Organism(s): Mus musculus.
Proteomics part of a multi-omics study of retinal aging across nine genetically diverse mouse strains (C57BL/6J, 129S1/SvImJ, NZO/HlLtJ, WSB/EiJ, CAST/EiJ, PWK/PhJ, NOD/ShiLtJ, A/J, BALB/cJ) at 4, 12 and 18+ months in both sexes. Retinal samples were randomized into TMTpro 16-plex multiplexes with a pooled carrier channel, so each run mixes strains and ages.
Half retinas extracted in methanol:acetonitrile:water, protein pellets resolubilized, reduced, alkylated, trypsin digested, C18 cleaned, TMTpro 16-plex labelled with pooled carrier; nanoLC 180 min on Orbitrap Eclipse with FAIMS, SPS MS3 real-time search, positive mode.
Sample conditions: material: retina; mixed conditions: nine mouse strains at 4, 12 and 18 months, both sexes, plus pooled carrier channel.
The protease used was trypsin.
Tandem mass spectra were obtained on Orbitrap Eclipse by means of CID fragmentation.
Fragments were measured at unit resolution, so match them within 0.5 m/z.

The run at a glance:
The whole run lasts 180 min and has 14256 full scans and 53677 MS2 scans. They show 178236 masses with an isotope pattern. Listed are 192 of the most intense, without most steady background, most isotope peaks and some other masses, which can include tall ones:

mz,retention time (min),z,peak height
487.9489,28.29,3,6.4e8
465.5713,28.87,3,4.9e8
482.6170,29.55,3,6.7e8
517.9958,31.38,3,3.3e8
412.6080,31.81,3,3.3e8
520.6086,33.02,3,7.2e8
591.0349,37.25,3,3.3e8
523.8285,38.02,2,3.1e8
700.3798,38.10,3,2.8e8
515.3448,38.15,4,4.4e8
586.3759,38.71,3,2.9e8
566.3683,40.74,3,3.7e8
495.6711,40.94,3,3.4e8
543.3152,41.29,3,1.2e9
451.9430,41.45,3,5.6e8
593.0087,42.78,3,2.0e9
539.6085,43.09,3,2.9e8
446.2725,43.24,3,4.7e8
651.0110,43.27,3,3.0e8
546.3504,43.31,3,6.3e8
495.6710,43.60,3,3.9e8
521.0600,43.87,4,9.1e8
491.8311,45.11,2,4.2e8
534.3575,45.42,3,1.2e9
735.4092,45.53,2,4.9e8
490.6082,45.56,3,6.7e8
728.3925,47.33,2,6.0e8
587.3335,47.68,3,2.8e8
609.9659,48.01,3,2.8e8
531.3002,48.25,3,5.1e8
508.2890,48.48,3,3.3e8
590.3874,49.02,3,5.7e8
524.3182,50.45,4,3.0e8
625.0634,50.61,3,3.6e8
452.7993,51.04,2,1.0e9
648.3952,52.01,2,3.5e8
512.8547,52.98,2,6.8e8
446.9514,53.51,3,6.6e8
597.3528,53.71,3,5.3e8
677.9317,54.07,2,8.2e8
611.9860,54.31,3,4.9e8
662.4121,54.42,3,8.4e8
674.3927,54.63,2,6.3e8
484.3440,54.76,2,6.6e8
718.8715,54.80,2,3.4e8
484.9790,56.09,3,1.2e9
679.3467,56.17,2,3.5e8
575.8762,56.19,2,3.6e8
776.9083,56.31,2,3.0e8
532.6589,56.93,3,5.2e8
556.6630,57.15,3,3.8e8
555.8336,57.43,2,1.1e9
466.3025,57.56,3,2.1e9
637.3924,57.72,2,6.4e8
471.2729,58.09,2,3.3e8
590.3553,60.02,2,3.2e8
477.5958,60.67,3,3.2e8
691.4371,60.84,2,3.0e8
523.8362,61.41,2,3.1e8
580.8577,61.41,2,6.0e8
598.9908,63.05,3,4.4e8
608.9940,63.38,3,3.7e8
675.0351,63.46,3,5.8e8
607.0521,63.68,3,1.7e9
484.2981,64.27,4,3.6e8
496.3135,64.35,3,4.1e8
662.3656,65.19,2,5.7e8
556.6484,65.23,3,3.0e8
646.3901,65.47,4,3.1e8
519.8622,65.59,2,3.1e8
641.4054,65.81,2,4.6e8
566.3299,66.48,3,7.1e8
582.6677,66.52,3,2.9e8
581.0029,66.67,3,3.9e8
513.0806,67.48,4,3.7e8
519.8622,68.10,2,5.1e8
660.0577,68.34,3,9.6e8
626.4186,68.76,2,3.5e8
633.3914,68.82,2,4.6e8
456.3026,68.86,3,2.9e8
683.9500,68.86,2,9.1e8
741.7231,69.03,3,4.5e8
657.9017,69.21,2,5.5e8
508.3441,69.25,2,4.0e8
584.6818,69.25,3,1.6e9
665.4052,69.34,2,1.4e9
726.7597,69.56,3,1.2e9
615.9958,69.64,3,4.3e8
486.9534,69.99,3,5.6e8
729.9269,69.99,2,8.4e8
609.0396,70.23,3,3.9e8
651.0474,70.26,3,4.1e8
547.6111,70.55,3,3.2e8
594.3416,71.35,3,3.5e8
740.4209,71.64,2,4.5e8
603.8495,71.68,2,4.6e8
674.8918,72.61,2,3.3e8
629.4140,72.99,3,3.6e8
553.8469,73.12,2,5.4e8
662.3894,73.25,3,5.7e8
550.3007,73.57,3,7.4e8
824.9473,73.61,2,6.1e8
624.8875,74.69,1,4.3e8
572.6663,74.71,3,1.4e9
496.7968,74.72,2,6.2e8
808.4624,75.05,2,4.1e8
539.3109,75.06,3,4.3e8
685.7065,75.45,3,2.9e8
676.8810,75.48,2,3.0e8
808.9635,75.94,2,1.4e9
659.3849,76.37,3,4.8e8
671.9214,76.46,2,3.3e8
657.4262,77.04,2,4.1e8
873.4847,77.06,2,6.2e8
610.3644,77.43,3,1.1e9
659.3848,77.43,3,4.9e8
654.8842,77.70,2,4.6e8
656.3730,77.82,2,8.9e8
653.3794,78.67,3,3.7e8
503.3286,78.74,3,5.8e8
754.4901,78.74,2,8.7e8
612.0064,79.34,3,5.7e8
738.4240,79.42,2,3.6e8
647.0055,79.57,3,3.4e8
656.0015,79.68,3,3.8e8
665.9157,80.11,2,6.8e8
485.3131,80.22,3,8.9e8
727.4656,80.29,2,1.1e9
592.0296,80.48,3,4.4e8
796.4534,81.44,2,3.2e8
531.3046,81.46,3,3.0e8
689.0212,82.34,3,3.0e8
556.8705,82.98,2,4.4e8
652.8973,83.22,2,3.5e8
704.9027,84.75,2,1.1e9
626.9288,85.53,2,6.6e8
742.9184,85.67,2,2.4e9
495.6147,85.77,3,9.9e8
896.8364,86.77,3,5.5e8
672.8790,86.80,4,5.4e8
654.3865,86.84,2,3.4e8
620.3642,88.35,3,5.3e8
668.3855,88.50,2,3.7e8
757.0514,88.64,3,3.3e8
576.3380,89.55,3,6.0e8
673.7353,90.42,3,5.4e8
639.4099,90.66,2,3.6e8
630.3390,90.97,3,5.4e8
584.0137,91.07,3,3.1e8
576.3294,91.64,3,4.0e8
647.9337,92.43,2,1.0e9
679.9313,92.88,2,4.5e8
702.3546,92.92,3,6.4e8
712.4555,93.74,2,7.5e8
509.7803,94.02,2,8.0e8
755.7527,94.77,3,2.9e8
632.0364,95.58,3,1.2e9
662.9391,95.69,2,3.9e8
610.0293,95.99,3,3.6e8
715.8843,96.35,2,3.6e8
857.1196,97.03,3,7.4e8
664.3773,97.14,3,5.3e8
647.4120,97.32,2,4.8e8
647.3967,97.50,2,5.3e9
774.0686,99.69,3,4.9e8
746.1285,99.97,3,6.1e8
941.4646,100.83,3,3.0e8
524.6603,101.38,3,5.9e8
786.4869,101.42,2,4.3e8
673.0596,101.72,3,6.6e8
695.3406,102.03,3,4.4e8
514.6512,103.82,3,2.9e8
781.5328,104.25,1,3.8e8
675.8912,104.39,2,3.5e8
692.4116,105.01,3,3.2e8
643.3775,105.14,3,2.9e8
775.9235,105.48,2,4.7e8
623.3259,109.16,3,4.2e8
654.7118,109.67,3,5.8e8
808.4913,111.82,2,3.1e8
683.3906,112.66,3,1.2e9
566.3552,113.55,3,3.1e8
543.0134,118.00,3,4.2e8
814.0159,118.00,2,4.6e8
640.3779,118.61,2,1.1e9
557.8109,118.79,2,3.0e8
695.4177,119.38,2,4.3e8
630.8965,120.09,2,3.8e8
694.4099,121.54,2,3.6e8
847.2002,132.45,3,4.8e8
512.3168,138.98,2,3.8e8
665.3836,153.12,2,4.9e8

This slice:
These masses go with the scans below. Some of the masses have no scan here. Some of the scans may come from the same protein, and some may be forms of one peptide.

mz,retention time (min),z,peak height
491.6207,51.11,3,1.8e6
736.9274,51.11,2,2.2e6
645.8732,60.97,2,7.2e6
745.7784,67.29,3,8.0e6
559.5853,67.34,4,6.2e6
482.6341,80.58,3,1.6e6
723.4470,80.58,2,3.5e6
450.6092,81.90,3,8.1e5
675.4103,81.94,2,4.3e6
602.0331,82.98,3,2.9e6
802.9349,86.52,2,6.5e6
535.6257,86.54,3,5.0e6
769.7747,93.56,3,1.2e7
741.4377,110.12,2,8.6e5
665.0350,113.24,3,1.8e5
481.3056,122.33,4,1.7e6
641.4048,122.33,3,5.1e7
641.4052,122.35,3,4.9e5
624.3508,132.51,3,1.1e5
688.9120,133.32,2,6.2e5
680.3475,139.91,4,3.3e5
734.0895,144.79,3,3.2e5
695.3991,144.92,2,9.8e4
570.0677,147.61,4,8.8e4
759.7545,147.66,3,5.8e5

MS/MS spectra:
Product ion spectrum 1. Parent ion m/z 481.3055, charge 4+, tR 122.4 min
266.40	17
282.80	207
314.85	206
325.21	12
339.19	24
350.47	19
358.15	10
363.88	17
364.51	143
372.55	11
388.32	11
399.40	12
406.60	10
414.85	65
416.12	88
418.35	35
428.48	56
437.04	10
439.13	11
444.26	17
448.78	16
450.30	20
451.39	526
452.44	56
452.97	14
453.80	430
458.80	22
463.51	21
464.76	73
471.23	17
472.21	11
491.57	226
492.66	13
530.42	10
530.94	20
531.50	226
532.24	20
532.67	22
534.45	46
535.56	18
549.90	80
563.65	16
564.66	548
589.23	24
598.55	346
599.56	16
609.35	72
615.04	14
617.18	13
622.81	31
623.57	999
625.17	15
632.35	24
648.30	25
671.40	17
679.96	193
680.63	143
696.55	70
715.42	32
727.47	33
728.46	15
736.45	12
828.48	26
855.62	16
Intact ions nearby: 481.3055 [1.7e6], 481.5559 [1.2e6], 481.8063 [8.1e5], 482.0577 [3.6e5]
Peak identities: 451.39 (y(1)), 564.66 (y(2)), 282.80 (y(2)^2), 534.45 (y(6)^2), 598.55 (y(7)^2), 696.55 (y(9)^2), 418.35 (b(1)), 531.50 (b(2)), 314.85 (b(3)^2), 364.51 (b(4)^2), 428.48 (b(5)^2), 549.90 (b(7)^2), 623.57 (b(8)^2), 679.96 (b(9)^2), 452.44 (y(1) iso1)
First choice: (+304.21)-LLPVQENFLLK(+304.21)
Assignment confidence: very strong, 99%
Competing matches: nothing close

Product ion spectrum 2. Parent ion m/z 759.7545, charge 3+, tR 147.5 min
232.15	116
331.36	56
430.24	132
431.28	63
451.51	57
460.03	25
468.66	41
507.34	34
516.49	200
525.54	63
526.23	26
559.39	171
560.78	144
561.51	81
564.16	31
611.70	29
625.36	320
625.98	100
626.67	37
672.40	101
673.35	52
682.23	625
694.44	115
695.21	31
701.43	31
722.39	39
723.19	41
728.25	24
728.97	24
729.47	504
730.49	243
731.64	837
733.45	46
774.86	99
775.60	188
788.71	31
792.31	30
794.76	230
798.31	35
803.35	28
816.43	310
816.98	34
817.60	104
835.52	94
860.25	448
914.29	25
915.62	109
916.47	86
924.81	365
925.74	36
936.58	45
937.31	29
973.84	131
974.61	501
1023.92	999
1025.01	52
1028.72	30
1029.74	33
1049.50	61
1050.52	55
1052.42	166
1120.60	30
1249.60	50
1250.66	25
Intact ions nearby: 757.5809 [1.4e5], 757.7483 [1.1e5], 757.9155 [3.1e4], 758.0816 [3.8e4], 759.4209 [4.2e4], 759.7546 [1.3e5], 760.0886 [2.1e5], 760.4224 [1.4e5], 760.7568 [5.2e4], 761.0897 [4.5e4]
Peak identities: 232.15 (y(2)), 331.36 (y(3)), 430.24 (y(4)), 559.39 (y(5)), 672.40 (y(6)), 729.47 (y(7)), 816.43 (y(8)), 1028.72 (y(10)), 835.52 (b(5)), 936.58 (b(6)), 1049.50 (b(7)), 1120.60 (b(8)), 560.78 (b(8)^2), 1249.60 (b(9)), 625.36 (b(9)^2), 682.23 (b(10)^2), 731.64 (b(11)^2), 774.86 (b(12)^2), 803.35 (b(13)^2), 860.25 (b(14)^2), 924.81 (b(15)^2), 973.84 (b(16)^2), 1023.92 (b(17)^2), 1052.42 (b(18)^2), 694.44 (a(4)), 915.62 (y(9) or b(15)-H2O^2), 673.35 (y(6) iso1), 730.49 (y(7) iso1), 1250.66 (b(9) iso1)
First choice: (+304.21)-AC(+57.02)ADITLAELVSGLEVVGR
Assignment confidence: very strong, 99%
Competing matches: nothing close

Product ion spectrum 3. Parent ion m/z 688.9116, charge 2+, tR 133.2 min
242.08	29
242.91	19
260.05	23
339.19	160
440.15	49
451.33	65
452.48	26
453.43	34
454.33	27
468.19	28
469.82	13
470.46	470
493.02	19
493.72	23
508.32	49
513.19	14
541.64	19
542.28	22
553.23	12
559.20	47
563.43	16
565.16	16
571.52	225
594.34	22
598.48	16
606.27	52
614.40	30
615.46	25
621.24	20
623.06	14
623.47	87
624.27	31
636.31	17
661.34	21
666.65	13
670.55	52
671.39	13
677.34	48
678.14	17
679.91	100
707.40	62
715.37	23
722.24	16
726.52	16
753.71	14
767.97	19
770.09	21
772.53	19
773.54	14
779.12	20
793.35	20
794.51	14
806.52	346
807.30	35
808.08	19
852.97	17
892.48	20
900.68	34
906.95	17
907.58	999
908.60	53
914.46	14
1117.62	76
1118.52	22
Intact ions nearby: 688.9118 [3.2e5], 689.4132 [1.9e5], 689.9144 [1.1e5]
Peak identities: 260.05 (y(2)), 470.46 (y(4)), 571.52 (y(5)), 670.55 (y(6)), 594.34 (b(3)), 707.40 (b(4)), 806.52 (b(5)), 907.58 (b(6)), 1117.62 (b(8)), 453.43 (y(4)-NH3), 679.91 (parent-H2O^2), 671.39 (y(6) iso1), 908.60 (b(6) iso1), 1118.52 (b(8) iso1)
First choice: (+304.21)-GMTLVTPLQL
Assignment confidence: very strong, 99%
Competing matches: nothing close

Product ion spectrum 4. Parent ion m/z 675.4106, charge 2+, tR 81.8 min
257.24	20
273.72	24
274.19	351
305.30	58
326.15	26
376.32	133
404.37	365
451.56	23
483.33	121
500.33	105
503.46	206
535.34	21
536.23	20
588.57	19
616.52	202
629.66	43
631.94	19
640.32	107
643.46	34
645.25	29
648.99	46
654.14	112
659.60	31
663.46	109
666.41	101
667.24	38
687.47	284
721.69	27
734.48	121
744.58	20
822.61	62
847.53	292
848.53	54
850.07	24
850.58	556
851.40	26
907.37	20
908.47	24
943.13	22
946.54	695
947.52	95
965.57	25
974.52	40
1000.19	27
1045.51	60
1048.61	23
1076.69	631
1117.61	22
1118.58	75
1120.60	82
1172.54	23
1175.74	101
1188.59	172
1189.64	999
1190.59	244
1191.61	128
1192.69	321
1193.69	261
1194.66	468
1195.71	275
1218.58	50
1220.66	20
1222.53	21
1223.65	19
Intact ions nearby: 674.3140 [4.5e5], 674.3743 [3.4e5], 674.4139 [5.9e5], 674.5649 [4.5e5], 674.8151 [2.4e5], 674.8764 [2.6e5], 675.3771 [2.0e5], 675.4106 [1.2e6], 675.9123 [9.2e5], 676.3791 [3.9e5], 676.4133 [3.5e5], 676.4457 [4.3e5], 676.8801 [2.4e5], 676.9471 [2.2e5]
Peak identities: 274.19 (y(2)), 500.33 (y(4)), 663.46 (y(5)), 734.48 (y(6)), 847.53 (y(7)), 946.54 (y(8)), 404.37 (b(1)), 503.46 (b(2)), 616.52 (b(3)), 687.47 (b(4)), 850.58 (b(5)), 1076.69 (b(7)), 1175.74 (b(8)), 257.24 (y(2)-NH3), 483.33 (y(4)-NH3), 376.32 (a(1)), 588.57 (a(3)), 659.60 (a(4)), 822.61 (a(5)), 1048.61 (a(7)), 666.41 (parent-H2O^2), 848.53 (y(7) iso1), 851.40 (b(5) iso1), 947.52 (y(8) iso1)
First choice: (+304.21)-VVLAYPEVR
Assignment confidence: very strong, 99%
Competing matches: nothing close

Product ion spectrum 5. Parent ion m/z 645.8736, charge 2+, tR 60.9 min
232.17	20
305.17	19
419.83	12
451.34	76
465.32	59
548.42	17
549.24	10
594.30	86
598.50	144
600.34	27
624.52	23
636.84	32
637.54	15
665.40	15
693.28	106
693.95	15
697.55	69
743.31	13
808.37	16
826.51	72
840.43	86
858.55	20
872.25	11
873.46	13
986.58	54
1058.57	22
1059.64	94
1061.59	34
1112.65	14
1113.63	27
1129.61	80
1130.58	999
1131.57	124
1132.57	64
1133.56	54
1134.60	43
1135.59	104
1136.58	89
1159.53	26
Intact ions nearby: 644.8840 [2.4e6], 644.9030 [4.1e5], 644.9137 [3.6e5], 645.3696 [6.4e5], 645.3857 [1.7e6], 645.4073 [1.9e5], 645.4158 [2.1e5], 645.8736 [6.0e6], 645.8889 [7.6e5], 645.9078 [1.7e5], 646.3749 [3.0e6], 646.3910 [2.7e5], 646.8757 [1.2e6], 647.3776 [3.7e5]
Peak identities: no assignments
First choice: not identified

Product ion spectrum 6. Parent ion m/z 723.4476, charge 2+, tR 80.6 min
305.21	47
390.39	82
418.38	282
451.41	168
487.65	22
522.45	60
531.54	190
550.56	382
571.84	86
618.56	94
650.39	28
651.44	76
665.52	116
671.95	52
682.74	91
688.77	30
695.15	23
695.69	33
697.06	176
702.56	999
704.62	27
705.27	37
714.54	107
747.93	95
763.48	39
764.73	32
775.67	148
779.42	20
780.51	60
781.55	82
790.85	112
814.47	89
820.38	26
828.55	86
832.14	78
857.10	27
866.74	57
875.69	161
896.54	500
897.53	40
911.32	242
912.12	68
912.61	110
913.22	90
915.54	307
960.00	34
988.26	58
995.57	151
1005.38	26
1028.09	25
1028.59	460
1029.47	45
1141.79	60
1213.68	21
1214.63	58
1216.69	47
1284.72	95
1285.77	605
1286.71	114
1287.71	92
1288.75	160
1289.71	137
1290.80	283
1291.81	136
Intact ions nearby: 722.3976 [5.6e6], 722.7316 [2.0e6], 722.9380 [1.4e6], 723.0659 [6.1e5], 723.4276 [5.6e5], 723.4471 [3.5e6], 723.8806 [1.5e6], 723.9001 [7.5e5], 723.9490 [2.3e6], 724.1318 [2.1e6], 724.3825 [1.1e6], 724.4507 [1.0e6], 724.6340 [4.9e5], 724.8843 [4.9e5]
Peak identities: 451.41 (y(1)), 550.56 (y(2)), 665.52 (y(3)), 828.55 (y(4)), 915.54 (y(5)), 1028.59 (y(6)), 418.38 (b(1)), 531.54 (b(2)), 618.56 (b(3)), 781.55 (b(4)), 896.54 (b(5)), 995.57 (b(6)), 763.48 (b(4)-H2O), 390.39 (a(1)), 714.54 (parent-H2O^2), 1029.47 (y(6) iso1)
First choice: (+304.21)-IISYDVK(+304.21)
Assignment confidence: very strong, 99%
Competing matches: nothing close

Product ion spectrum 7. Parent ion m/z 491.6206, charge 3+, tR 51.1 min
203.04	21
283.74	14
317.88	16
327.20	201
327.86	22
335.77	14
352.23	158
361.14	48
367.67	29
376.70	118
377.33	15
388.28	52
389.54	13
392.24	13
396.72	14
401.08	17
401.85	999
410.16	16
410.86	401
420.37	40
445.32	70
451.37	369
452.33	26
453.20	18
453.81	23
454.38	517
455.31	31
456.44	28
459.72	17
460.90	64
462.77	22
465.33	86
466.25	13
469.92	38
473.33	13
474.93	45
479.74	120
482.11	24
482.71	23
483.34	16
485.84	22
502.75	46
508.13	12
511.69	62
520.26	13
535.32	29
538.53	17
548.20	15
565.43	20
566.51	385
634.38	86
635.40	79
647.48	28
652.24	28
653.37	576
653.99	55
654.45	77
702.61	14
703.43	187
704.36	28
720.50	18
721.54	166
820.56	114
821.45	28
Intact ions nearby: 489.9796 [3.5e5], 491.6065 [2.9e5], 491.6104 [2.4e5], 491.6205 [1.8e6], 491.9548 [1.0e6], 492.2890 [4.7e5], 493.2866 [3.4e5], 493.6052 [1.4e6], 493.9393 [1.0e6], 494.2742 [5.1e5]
Peak identities: 451.37 (y(1)), 566.51 (y(2)), 653.37 (y(3)), 327.20 (y(3)^2), 376.70 (y(4)^2), 420.37 (y(5)^2), 469.92 (y(6)^2), 535.32 (b(2)), 634.38 (b(3)), 721.54 (b(4)), 820.56 (b(5)), 410.86 (b(5)^2), 454.38 (b(6)^2), 703.43 (b(4)-H2O), 352.23 (b(4)-H2O^2), 401.85 (b(5)-H2O^2), 452.33 (y(1) iso1), 704.36 (b(4)-H2O iso1), 821.45 (b(5) iso1)
First choice: (+304.21)-TEVSVSDK(+304.21)
Assignment confidence: very strong, 99%
Competing matches: nothing close

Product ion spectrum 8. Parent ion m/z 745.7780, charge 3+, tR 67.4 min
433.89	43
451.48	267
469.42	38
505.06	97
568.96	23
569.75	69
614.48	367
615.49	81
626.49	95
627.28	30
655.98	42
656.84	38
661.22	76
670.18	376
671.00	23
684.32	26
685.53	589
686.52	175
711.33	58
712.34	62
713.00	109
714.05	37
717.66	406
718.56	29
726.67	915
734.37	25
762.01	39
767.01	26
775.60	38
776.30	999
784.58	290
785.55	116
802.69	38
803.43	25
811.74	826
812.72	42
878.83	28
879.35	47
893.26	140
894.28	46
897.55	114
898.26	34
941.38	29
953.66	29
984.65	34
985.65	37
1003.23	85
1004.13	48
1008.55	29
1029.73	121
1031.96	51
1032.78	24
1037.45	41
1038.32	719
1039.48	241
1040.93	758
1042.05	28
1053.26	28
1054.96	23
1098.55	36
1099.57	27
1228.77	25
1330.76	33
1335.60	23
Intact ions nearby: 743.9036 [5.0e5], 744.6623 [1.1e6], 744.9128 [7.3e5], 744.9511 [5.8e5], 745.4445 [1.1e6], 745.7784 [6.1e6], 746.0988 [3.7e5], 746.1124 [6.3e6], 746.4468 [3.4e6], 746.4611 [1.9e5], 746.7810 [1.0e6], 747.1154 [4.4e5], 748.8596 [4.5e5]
Peak identities: 451.48 (y(1)), 614.48 (y(2)), 685.53 (y(3)), 784.58 (y(4)), 897.55 (y(5)), 984.65 (y(6)), 433.89 (b(2)^2), 469.42 (b(3)^2), 505.06 (b(4)^2), 626.49 (b(6)^2), 670.18 (b(7)^2), 726.67 (b(8)^2), 776.30 (b(9)^2), 811.74 (b(10)^2), 893.26 (b(11)^2), 717.66 (b(8)-H2O^2), 615.49 (y(2) iso1), 686.52 (y(3) iso1), 785.55 (y(4) iso1)
First choice: (+304.21)-K(+304.21)EAAENSLVAYK(+304.21)
Assignment confidence: very strong, 99%
Competing matches: nothing close

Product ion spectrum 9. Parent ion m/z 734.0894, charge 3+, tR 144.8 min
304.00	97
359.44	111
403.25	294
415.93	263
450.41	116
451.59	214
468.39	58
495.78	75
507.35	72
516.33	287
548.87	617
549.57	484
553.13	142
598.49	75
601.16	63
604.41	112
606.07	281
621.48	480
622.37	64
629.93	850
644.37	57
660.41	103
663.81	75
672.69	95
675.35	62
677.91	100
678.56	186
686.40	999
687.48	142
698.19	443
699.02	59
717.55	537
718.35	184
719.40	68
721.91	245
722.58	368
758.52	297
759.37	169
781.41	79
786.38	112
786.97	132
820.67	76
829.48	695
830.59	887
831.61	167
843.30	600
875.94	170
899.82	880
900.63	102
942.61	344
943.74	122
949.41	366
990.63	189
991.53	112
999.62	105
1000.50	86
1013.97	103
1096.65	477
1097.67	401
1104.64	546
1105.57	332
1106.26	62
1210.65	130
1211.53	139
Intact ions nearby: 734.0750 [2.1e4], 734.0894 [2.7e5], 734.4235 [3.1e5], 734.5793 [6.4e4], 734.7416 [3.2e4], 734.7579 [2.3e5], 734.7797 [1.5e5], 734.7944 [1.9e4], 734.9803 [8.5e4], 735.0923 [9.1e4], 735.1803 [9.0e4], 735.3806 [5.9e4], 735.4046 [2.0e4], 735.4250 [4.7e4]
Peak identities: 403.25 (y(3)), 516.33 (y(4)), 758.52 (y(6)), 829.48 (y(7)), 942.61 (y(8)), 999.62 (y(9)), 1096.65 (y(10)), 548.87 (y(10)^2), 1210.65 (y(11)), 606.07 (y(11)^2), 604.41 (b(2)), 717.55 (b(3)), 359.44 (b(3)^2), 830.59 (b(4)), 990.63 (b(5)), 495.78 (b(5)^2), 1104.64 (b(6)), 629.93 (b(8)^2), 721.91 (b(10)^2), 786.38 (b(11)^2), 843.30 (b(12)^2), 899.82 (b(13)^2), 949.41 (b(14)^2), 1013.97 (b(15)^2), 759.37 (y(6) iso1), 831.61 (b(4) iso1), 943.74 (y(8) iso1), 991.53 (b(5) iso1), 1000.50 (y(9) iso1), 1097.67 (y(10) iso1), 1105.57 (b(6) iso1)
First choice: (+304.21)-WLLLC(+57.02)NPGLAEIIVER
Assignment confidence: very strong, 99%
Competing matches: nothing close

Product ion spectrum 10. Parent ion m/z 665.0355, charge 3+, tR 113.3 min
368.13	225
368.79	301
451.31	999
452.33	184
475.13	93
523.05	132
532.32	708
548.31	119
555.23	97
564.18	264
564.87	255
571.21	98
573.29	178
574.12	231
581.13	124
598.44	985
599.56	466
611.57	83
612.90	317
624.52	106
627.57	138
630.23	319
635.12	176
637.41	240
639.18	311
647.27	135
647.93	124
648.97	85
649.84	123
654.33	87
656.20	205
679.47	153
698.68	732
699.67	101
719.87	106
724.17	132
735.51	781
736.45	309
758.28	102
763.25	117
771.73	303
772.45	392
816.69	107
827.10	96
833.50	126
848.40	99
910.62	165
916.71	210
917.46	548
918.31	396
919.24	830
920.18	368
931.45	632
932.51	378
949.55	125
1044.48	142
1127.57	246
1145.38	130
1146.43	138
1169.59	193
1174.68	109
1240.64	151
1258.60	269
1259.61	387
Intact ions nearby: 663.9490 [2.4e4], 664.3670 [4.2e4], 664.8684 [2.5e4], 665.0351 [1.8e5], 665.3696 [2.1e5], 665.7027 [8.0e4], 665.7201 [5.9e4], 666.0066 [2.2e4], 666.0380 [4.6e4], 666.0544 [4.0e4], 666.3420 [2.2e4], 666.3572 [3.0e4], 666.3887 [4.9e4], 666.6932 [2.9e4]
Peak identities: 451.31 (y(1)), 598.44 (y(2)), 735.51 (y(3)), 848.40 (y(4)), 949.55 (y(5)), 532.32 (y(6)^2), 931.45 (b(5)), 1044.48 (b(6)), 573.29 (b(7)^2), 1258.60 (b(8)), 630.23 (b(8)^2), 698.68 (b(9)^2), 1127.57 (b(7)-H2O), 1240.64 (b(8)-H2O), 523.05 (b(6)^2 or y(6)-H2O^2), 771.73 (y(10)^2 or b(10)^2), 599.56 (y(2) iso1), 736.45 (y(3) iso1), 932.51 (b(5) iso1)
First choice: (+304.21)-FC(+57.02)FGDITIHFK(+304.21)
Assignment confidence: very strong, 99%
Competing matches: nothing close

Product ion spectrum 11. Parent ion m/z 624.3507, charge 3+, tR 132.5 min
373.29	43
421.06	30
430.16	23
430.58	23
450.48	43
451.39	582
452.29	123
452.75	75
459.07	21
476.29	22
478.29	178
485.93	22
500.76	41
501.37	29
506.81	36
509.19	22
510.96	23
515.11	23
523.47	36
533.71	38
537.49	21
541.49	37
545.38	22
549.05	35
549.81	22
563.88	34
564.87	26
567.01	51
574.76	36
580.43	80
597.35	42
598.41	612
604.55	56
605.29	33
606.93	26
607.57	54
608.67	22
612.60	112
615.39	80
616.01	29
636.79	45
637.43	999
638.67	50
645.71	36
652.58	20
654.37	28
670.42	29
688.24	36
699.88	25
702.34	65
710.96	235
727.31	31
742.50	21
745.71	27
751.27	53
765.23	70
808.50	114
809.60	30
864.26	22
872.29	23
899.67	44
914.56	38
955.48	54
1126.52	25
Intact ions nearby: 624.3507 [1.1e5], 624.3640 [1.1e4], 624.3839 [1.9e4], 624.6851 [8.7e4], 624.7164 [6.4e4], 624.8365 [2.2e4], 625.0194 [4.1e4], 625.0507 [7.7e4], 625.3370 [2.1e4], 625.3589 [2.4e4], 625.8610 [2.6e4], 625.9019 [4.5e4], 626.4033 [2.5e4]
Peak identities: 451.39 (y(1)), 598.41 (y(2)), 808.50 (b(5)), 955.48 (b(6)), 478.29 (b(6)^2), 1126.52 (b(8)), 637.43 (b(9)^2), 710.96 (b(10)^2), 452.29 (y(1) iso1), 809.60 (b(5) iso1)
First choice: (+304.21)-IADFGFGNFFK(+304.21)
Assignment confidence: very strong, 99%
Competing matches: nothing close

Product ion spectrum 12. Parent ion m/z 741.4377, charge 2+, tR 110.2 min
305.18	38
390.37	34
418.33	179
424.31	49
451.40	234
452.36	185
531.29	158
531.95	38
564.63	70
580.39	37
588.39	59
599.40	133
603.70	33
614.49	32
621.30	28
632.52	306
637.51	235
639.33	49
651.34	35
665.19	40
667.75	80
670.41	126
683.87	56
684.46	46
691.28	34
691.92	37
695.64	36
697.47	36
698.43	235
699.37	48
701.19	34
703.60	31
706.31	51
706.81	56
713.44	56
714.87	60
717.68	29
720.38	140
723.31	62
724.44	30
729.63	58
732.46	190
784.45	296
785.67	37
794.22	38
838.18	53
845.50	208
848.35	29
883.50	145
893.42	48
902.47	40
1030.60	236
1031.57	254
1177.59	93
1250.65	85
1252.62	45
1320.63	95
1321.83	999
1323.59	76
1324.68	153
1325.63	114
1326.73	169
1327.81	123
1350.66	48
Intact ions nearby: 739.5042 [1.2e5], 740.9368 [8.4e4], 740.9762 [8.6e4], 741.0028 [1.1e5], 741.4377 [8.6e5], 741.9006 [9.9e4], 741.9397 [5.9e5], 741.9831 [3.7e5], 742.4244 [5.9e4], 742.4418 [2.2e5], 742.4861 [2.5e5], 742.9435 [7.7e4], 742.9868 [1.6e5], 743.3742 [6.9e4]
Peak identities: 451.40 (y(1)), 580.39 (y(2)), 637.51 (y(3)), 784.45 (y(4)), 883.50 (y(5)), 1030.60 (y(6)), 599.40 (b(2)), 698.43 (b(3)), 845.50 (b(4)), 902.47 (b(5)), 1031.57 (b(6)), 424.31 (a(1)), 670.41 (a(3)), 732.46 (parent-H2O^2), 699.37 (b(3) iso1)
First choice: (+304.21)-FFVFGEK(+304.21)
Assignment confidence: very strong, 99%
Competing matches: nothing close

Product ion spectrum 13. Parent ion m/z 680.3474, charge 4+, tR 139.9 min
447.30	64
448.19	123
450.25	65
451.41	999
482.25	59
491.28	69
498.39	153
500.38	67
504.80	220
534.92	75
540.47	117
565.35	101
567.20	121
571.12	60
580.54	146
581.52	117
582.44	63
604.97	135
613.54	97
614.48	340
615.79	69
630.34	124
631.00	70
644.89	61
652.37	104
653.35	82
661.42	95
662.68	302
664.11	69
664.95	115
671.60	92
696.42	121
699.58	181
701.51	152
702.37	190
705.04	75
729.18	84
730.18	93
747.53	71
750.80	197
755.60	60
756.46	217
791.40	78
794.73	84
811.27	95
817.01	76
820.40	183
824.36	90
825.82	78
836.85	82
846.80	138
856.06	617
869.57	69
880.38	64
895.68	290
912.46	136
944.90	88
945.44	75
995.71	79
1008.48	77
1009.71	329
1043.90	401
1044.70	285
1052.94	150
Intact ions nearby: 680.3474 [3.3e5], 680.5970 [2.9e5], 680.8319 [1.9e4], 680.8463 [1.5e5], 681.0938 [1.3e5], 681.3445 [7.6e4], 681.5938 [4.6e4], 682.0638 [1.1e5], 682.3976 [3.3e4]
Peak identities: 451.41 (y(1)), 614.48 (y(2)), 701.51 (y(3)), 491.28 (y(5)^2), 534.92 (y(6)^2), 699.58 (y(9)^2), 820.40 (y(11)^2), 856.06 (y(12)^2), 912.46 (y(13)^2), 447.30 (b(2)), 824.36 (b(5)), 895.68 (b(6)), 1008.48 (b(7)), 604.97 (b(9)^2), 661.42 (b(10)^2), 869.57 (b(14)^2), 1009.71 (b(16)^2), 817.01 (b(13)-H2O^2)
First choice: (+304.21)-AAFDDAIAELDTLSEESYK(+304.21) and a sodium ion in place of a proton (+21.982 Da), position not fixed by the fragments
Assignment confidence: strong, 90%
Competing matches: nothing close

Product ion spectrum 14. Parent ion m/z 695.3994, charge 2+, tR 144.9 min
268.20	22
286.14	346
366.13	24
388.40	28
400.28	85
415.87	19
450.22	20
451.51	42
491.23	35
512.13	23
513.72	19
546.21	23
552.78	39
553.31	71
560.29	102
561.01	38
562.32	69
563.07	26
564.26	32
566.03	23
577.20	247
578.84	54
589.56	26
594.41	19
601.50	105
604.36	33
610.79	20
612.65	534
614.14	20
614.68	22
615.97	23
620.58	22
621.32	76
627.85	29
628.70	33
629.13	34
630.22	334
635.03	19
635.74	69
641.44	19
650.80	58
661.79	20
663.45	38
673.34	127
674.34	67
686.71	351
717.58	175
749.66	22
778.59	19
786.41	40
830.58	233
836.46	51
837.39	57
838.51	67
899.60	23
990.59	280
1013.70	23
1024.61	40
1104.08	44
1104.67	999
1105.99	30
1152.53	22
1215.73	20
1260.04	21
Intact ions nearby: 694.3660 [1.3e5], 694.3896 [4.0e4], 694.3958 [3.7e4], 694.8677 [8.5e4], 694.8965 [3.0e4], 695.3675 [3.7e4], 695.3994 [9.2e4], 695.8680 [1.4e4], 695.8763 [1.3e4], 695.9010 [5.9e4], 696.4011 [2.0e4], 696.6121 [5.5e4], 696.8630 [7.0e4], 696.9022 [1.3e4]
Against scan 9, the neutral mass is about 810.46 Da lighter. Recurring here: that scan's b(2), b(3), b(4), b(5) and b(6). Shifted by that mass: scan 9's y(10) to 286.14 (y(3) here), y(11) to 400.28 (y(4) here).
Peak identities: 286.14 (y(3)), 400.28 (y(4)), 560.29 (y(5)), 673.34 (y(6)), 786.41 (y(7)), 899.60 (y(8)), 491.23 (b(1)), 604.36 (b(2)), 717.58 (b(3)), 830.58 (b(4)), 990.59 (b(5)), 1104.67 (b(6)), 268.20 (y(3)-H2O), 686.71 (parent-H2O^2), 674.34 (y(6) iso1)
First choice: (+304.21)-WLLLC(+57.02)NPGL
Assignment confidence: very strong, 99%
Competing matches: nothing close

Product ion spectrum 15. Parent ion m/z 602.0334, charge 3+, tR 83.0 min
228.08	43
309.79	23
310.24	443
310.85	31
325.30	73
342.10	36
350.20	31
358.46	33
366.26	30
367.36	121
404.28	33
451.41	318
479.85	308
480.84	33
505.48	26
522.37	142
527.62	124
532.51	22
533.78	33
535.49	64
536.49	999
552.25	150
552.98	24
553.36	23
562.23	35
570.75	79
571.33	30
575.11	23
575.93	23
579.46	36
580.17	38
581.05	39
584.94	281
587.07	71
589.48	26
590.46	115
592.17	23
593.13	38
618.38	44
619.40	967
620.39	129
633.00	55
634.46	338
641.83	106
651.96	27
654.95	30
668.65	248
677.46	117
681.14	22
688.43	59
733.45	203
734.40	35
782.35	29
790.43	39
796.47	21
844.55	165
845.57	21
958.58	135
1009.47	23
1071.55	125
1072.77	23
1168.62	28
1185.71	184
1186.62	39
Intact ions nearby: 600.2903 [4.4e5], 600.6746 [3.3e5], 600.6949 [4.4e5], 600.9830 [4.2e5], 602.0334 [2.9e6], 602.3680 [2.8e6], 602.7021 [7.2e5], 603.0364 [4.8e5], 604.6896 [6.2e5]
Peak identities: 451.41 (y(1)), 522.37 (y(2)), 619.40 (y(3)), 310.24 (y(3)^2), 733.45 (y(4)), 367.36 (y(4)^2), 404.28 (b(1)), 634.46 (b(3)), 844.55 (b(5)), 958.58 (b(6)), 479.85 (b(6)^2), 1071.55 (b(7)), 536.49 (b(7)^2), 1185.71 (b(8)), 677.46 (b(10)^2), 527.62 (b(7)-H2O^2), 668.65 (b(10)-H2O^2), 620.39 (y(3) iso1), 734.40 (y(4) iso1), 845.57 (b(5) iso1), 1186.62 (b(8) iso1)
First choice: (+304.21)-VTEPLNLNPAK(+304.21)
Assignment confidence: very strong, 99%
Competing matches: nothing close

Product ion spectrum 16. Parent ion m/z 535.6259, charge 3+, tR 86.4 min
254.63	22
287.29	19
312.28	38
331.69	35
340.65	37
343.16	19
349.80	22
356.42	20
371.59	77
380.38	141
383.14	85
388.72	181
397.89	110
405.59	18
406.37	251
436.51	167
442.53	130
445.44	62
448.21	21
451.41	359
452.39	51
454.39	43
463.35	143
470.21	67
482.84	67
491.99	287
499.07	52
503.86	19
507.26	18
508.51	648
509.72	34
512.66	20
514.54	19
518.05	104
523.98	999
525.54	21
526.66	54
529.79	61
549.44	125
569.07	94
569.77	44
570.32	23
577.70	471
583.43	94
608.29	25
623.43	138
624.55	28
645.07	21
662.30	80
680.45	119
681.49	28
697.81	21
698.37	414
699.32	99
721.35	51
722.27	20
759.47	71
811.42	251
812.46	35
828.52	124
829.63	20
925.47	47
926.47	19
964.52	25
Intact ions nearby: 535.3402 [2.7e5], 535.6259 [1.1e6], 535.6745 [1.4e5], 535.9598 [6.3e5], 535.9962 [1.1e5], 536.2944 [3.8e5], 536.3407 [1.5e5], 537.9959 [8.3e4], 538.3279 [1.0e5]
Peak identities: 451.41 (y(1)), 508.51 (y(2)), 623.43 (y(3)), 312.28 (y(3)^2), 397.89 (y(5)^2), 583.43 (b(2)), 698.37 (b(3)), 811.42 (b(4)), 406.37 (b(4)^2), 925.47 (b(5)), 463.35 (b(5)^2), 491.99 (b(6)^2), 549.44 (b(7)^2), 577.70 (b(8)^2), 964.52 (b(6)-H2O), 482.84 (b(6)-H2O^2), 569.07 (b(8)-H2O^2), 680.45 (y(4) or b(3)-H2O), 452.39 (y(1) iso1), 624.55 (y(3) iso1), 699.32 (b(3) iso1), 812.46 (b(4) iso1), 926.47 (b(5) iso1)
First choice: (+304.21)-MFDLNGDGK(+304.21)
Assignment confidence: very strong, 99%
Competing matches: nothing close

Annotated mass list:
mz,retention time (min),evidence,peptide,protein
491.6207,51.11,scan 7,(+304.21)-TEVSVSDK(+304.21),Cmas
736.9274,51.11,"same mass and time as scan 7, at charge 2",(+304.21)-TEVSVSDK(+304.21),Cmas
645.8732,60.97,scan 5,unassigned,-
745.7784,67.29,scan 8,(+304.21)-K(+304.21)EAAENSLVAYK(+304.21),Ywhae
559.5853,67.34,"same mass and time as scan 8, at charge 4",(+304.21)-K(+304.21)EAAENSLVAYK(+304.21),Ywhae
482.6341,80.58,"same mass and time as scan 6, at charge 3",(+304.21)-IISYDVK(+304.21),Cmas
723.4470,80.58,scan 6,(+304.21)-IISYDVK(+304.21),Cmas
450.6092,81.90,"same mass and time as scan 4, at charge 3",(+304.21)-VVLAYPEVR,Dhx9
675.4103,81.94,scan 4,(+304.21)-VVLAYPEVR,Dhx9
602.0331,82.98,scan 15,(+304.21)-VTEPLNLNPAK(+304.21),Cmas
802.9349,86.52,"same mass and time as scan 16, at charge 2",(+304.21)-MFDLNGDGK(+304.21),Calb2
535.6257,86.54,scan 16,(+304.21)-MFDLNGDGK(+304.21),Calb2
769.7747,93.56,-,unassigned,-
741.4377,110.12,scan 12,(+304.21)-FFVFGEK(+304.21),Dhx9
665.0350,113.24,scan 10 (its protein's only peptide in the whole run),(+304.21)-FC(+57.02)FGDITIHFK(+304.21),Pdzd8 (rests on one peptide)
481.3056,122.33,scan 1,(+304.21)-LLPVQENFLLK(+304.21),Calb2 (or a close relative)
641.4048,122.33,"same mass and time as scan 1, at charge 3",(+304.21)-LLPVQENFLLK(+304.21),Calb2 (or a close relative)
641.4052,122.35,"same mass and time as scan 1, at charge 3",(+304.21)-LLPVQENFLLK(+304.21),Calb2 (or a close relative)
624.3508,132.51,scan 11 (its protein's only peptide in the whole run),(+304.21)-IADFGFGNFFK(+304.21),Sik2 (rests on one peptide)
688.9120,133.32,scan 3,(+304.21)-GMTLVTPLQL,Dhx9
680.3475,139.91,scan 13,(+304.21)-AAFDDAIAELDTLSEESYK(+304.21) + a sodium ion in place of a proton (+21.982 Da) (site open),Ywhae
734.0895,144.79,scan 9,(+304.21)-WLLLC(+57.02)NPGLAEIIVER,Pygb
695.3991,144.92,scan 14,(+304.21)-WLLLC(+57.02)NPGL,Pygb (or a close relative)
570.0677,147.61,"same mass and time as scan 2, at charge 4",(+304.21)-AC(+57.02)ADITLAELVSGLEVVGR,Gnb3
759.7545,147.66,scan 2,(+304.21)-AC(+57.02)ADITLAELVSGLEVVGR,Gnb3

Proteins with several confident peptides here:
- Scans 1 and 16: 2 peptides of Calretinin (Calb2, Q08331). These scans cover residues 162-170 and 179-189 of its 271 residues. 1 of the peptides could also come from a close relative.
- Scans 3, 4 and 12: 3 peptides of ATP-dependent RNA helicase A (Dhx9, O70133). These scans cover residues 532-540, 1044-1050 and 1060-1069 of its 1380 residues.
- Scans 6, 7 and 15: 3 peptides of N-acylneuraminate cytidylyltransferase (Cmas, Q99KK2). These scans cover residues 188-198, 298-304 and 341-348 of its 432 residues.
- Scans 8 and 13: 2 peptides of 14-3-3 protein epsilon (Ywhae, P62259). These scans cover residues 142-153 and 197-215 of its 255 residues.
- Scans 9 and 14: 2 peptides of Glycogen phosphorylase, brain form (Pygb, Q8CI94). These scans cover residues 492-507 of its 843 residues. 1 of the peptides could also come from a close relative.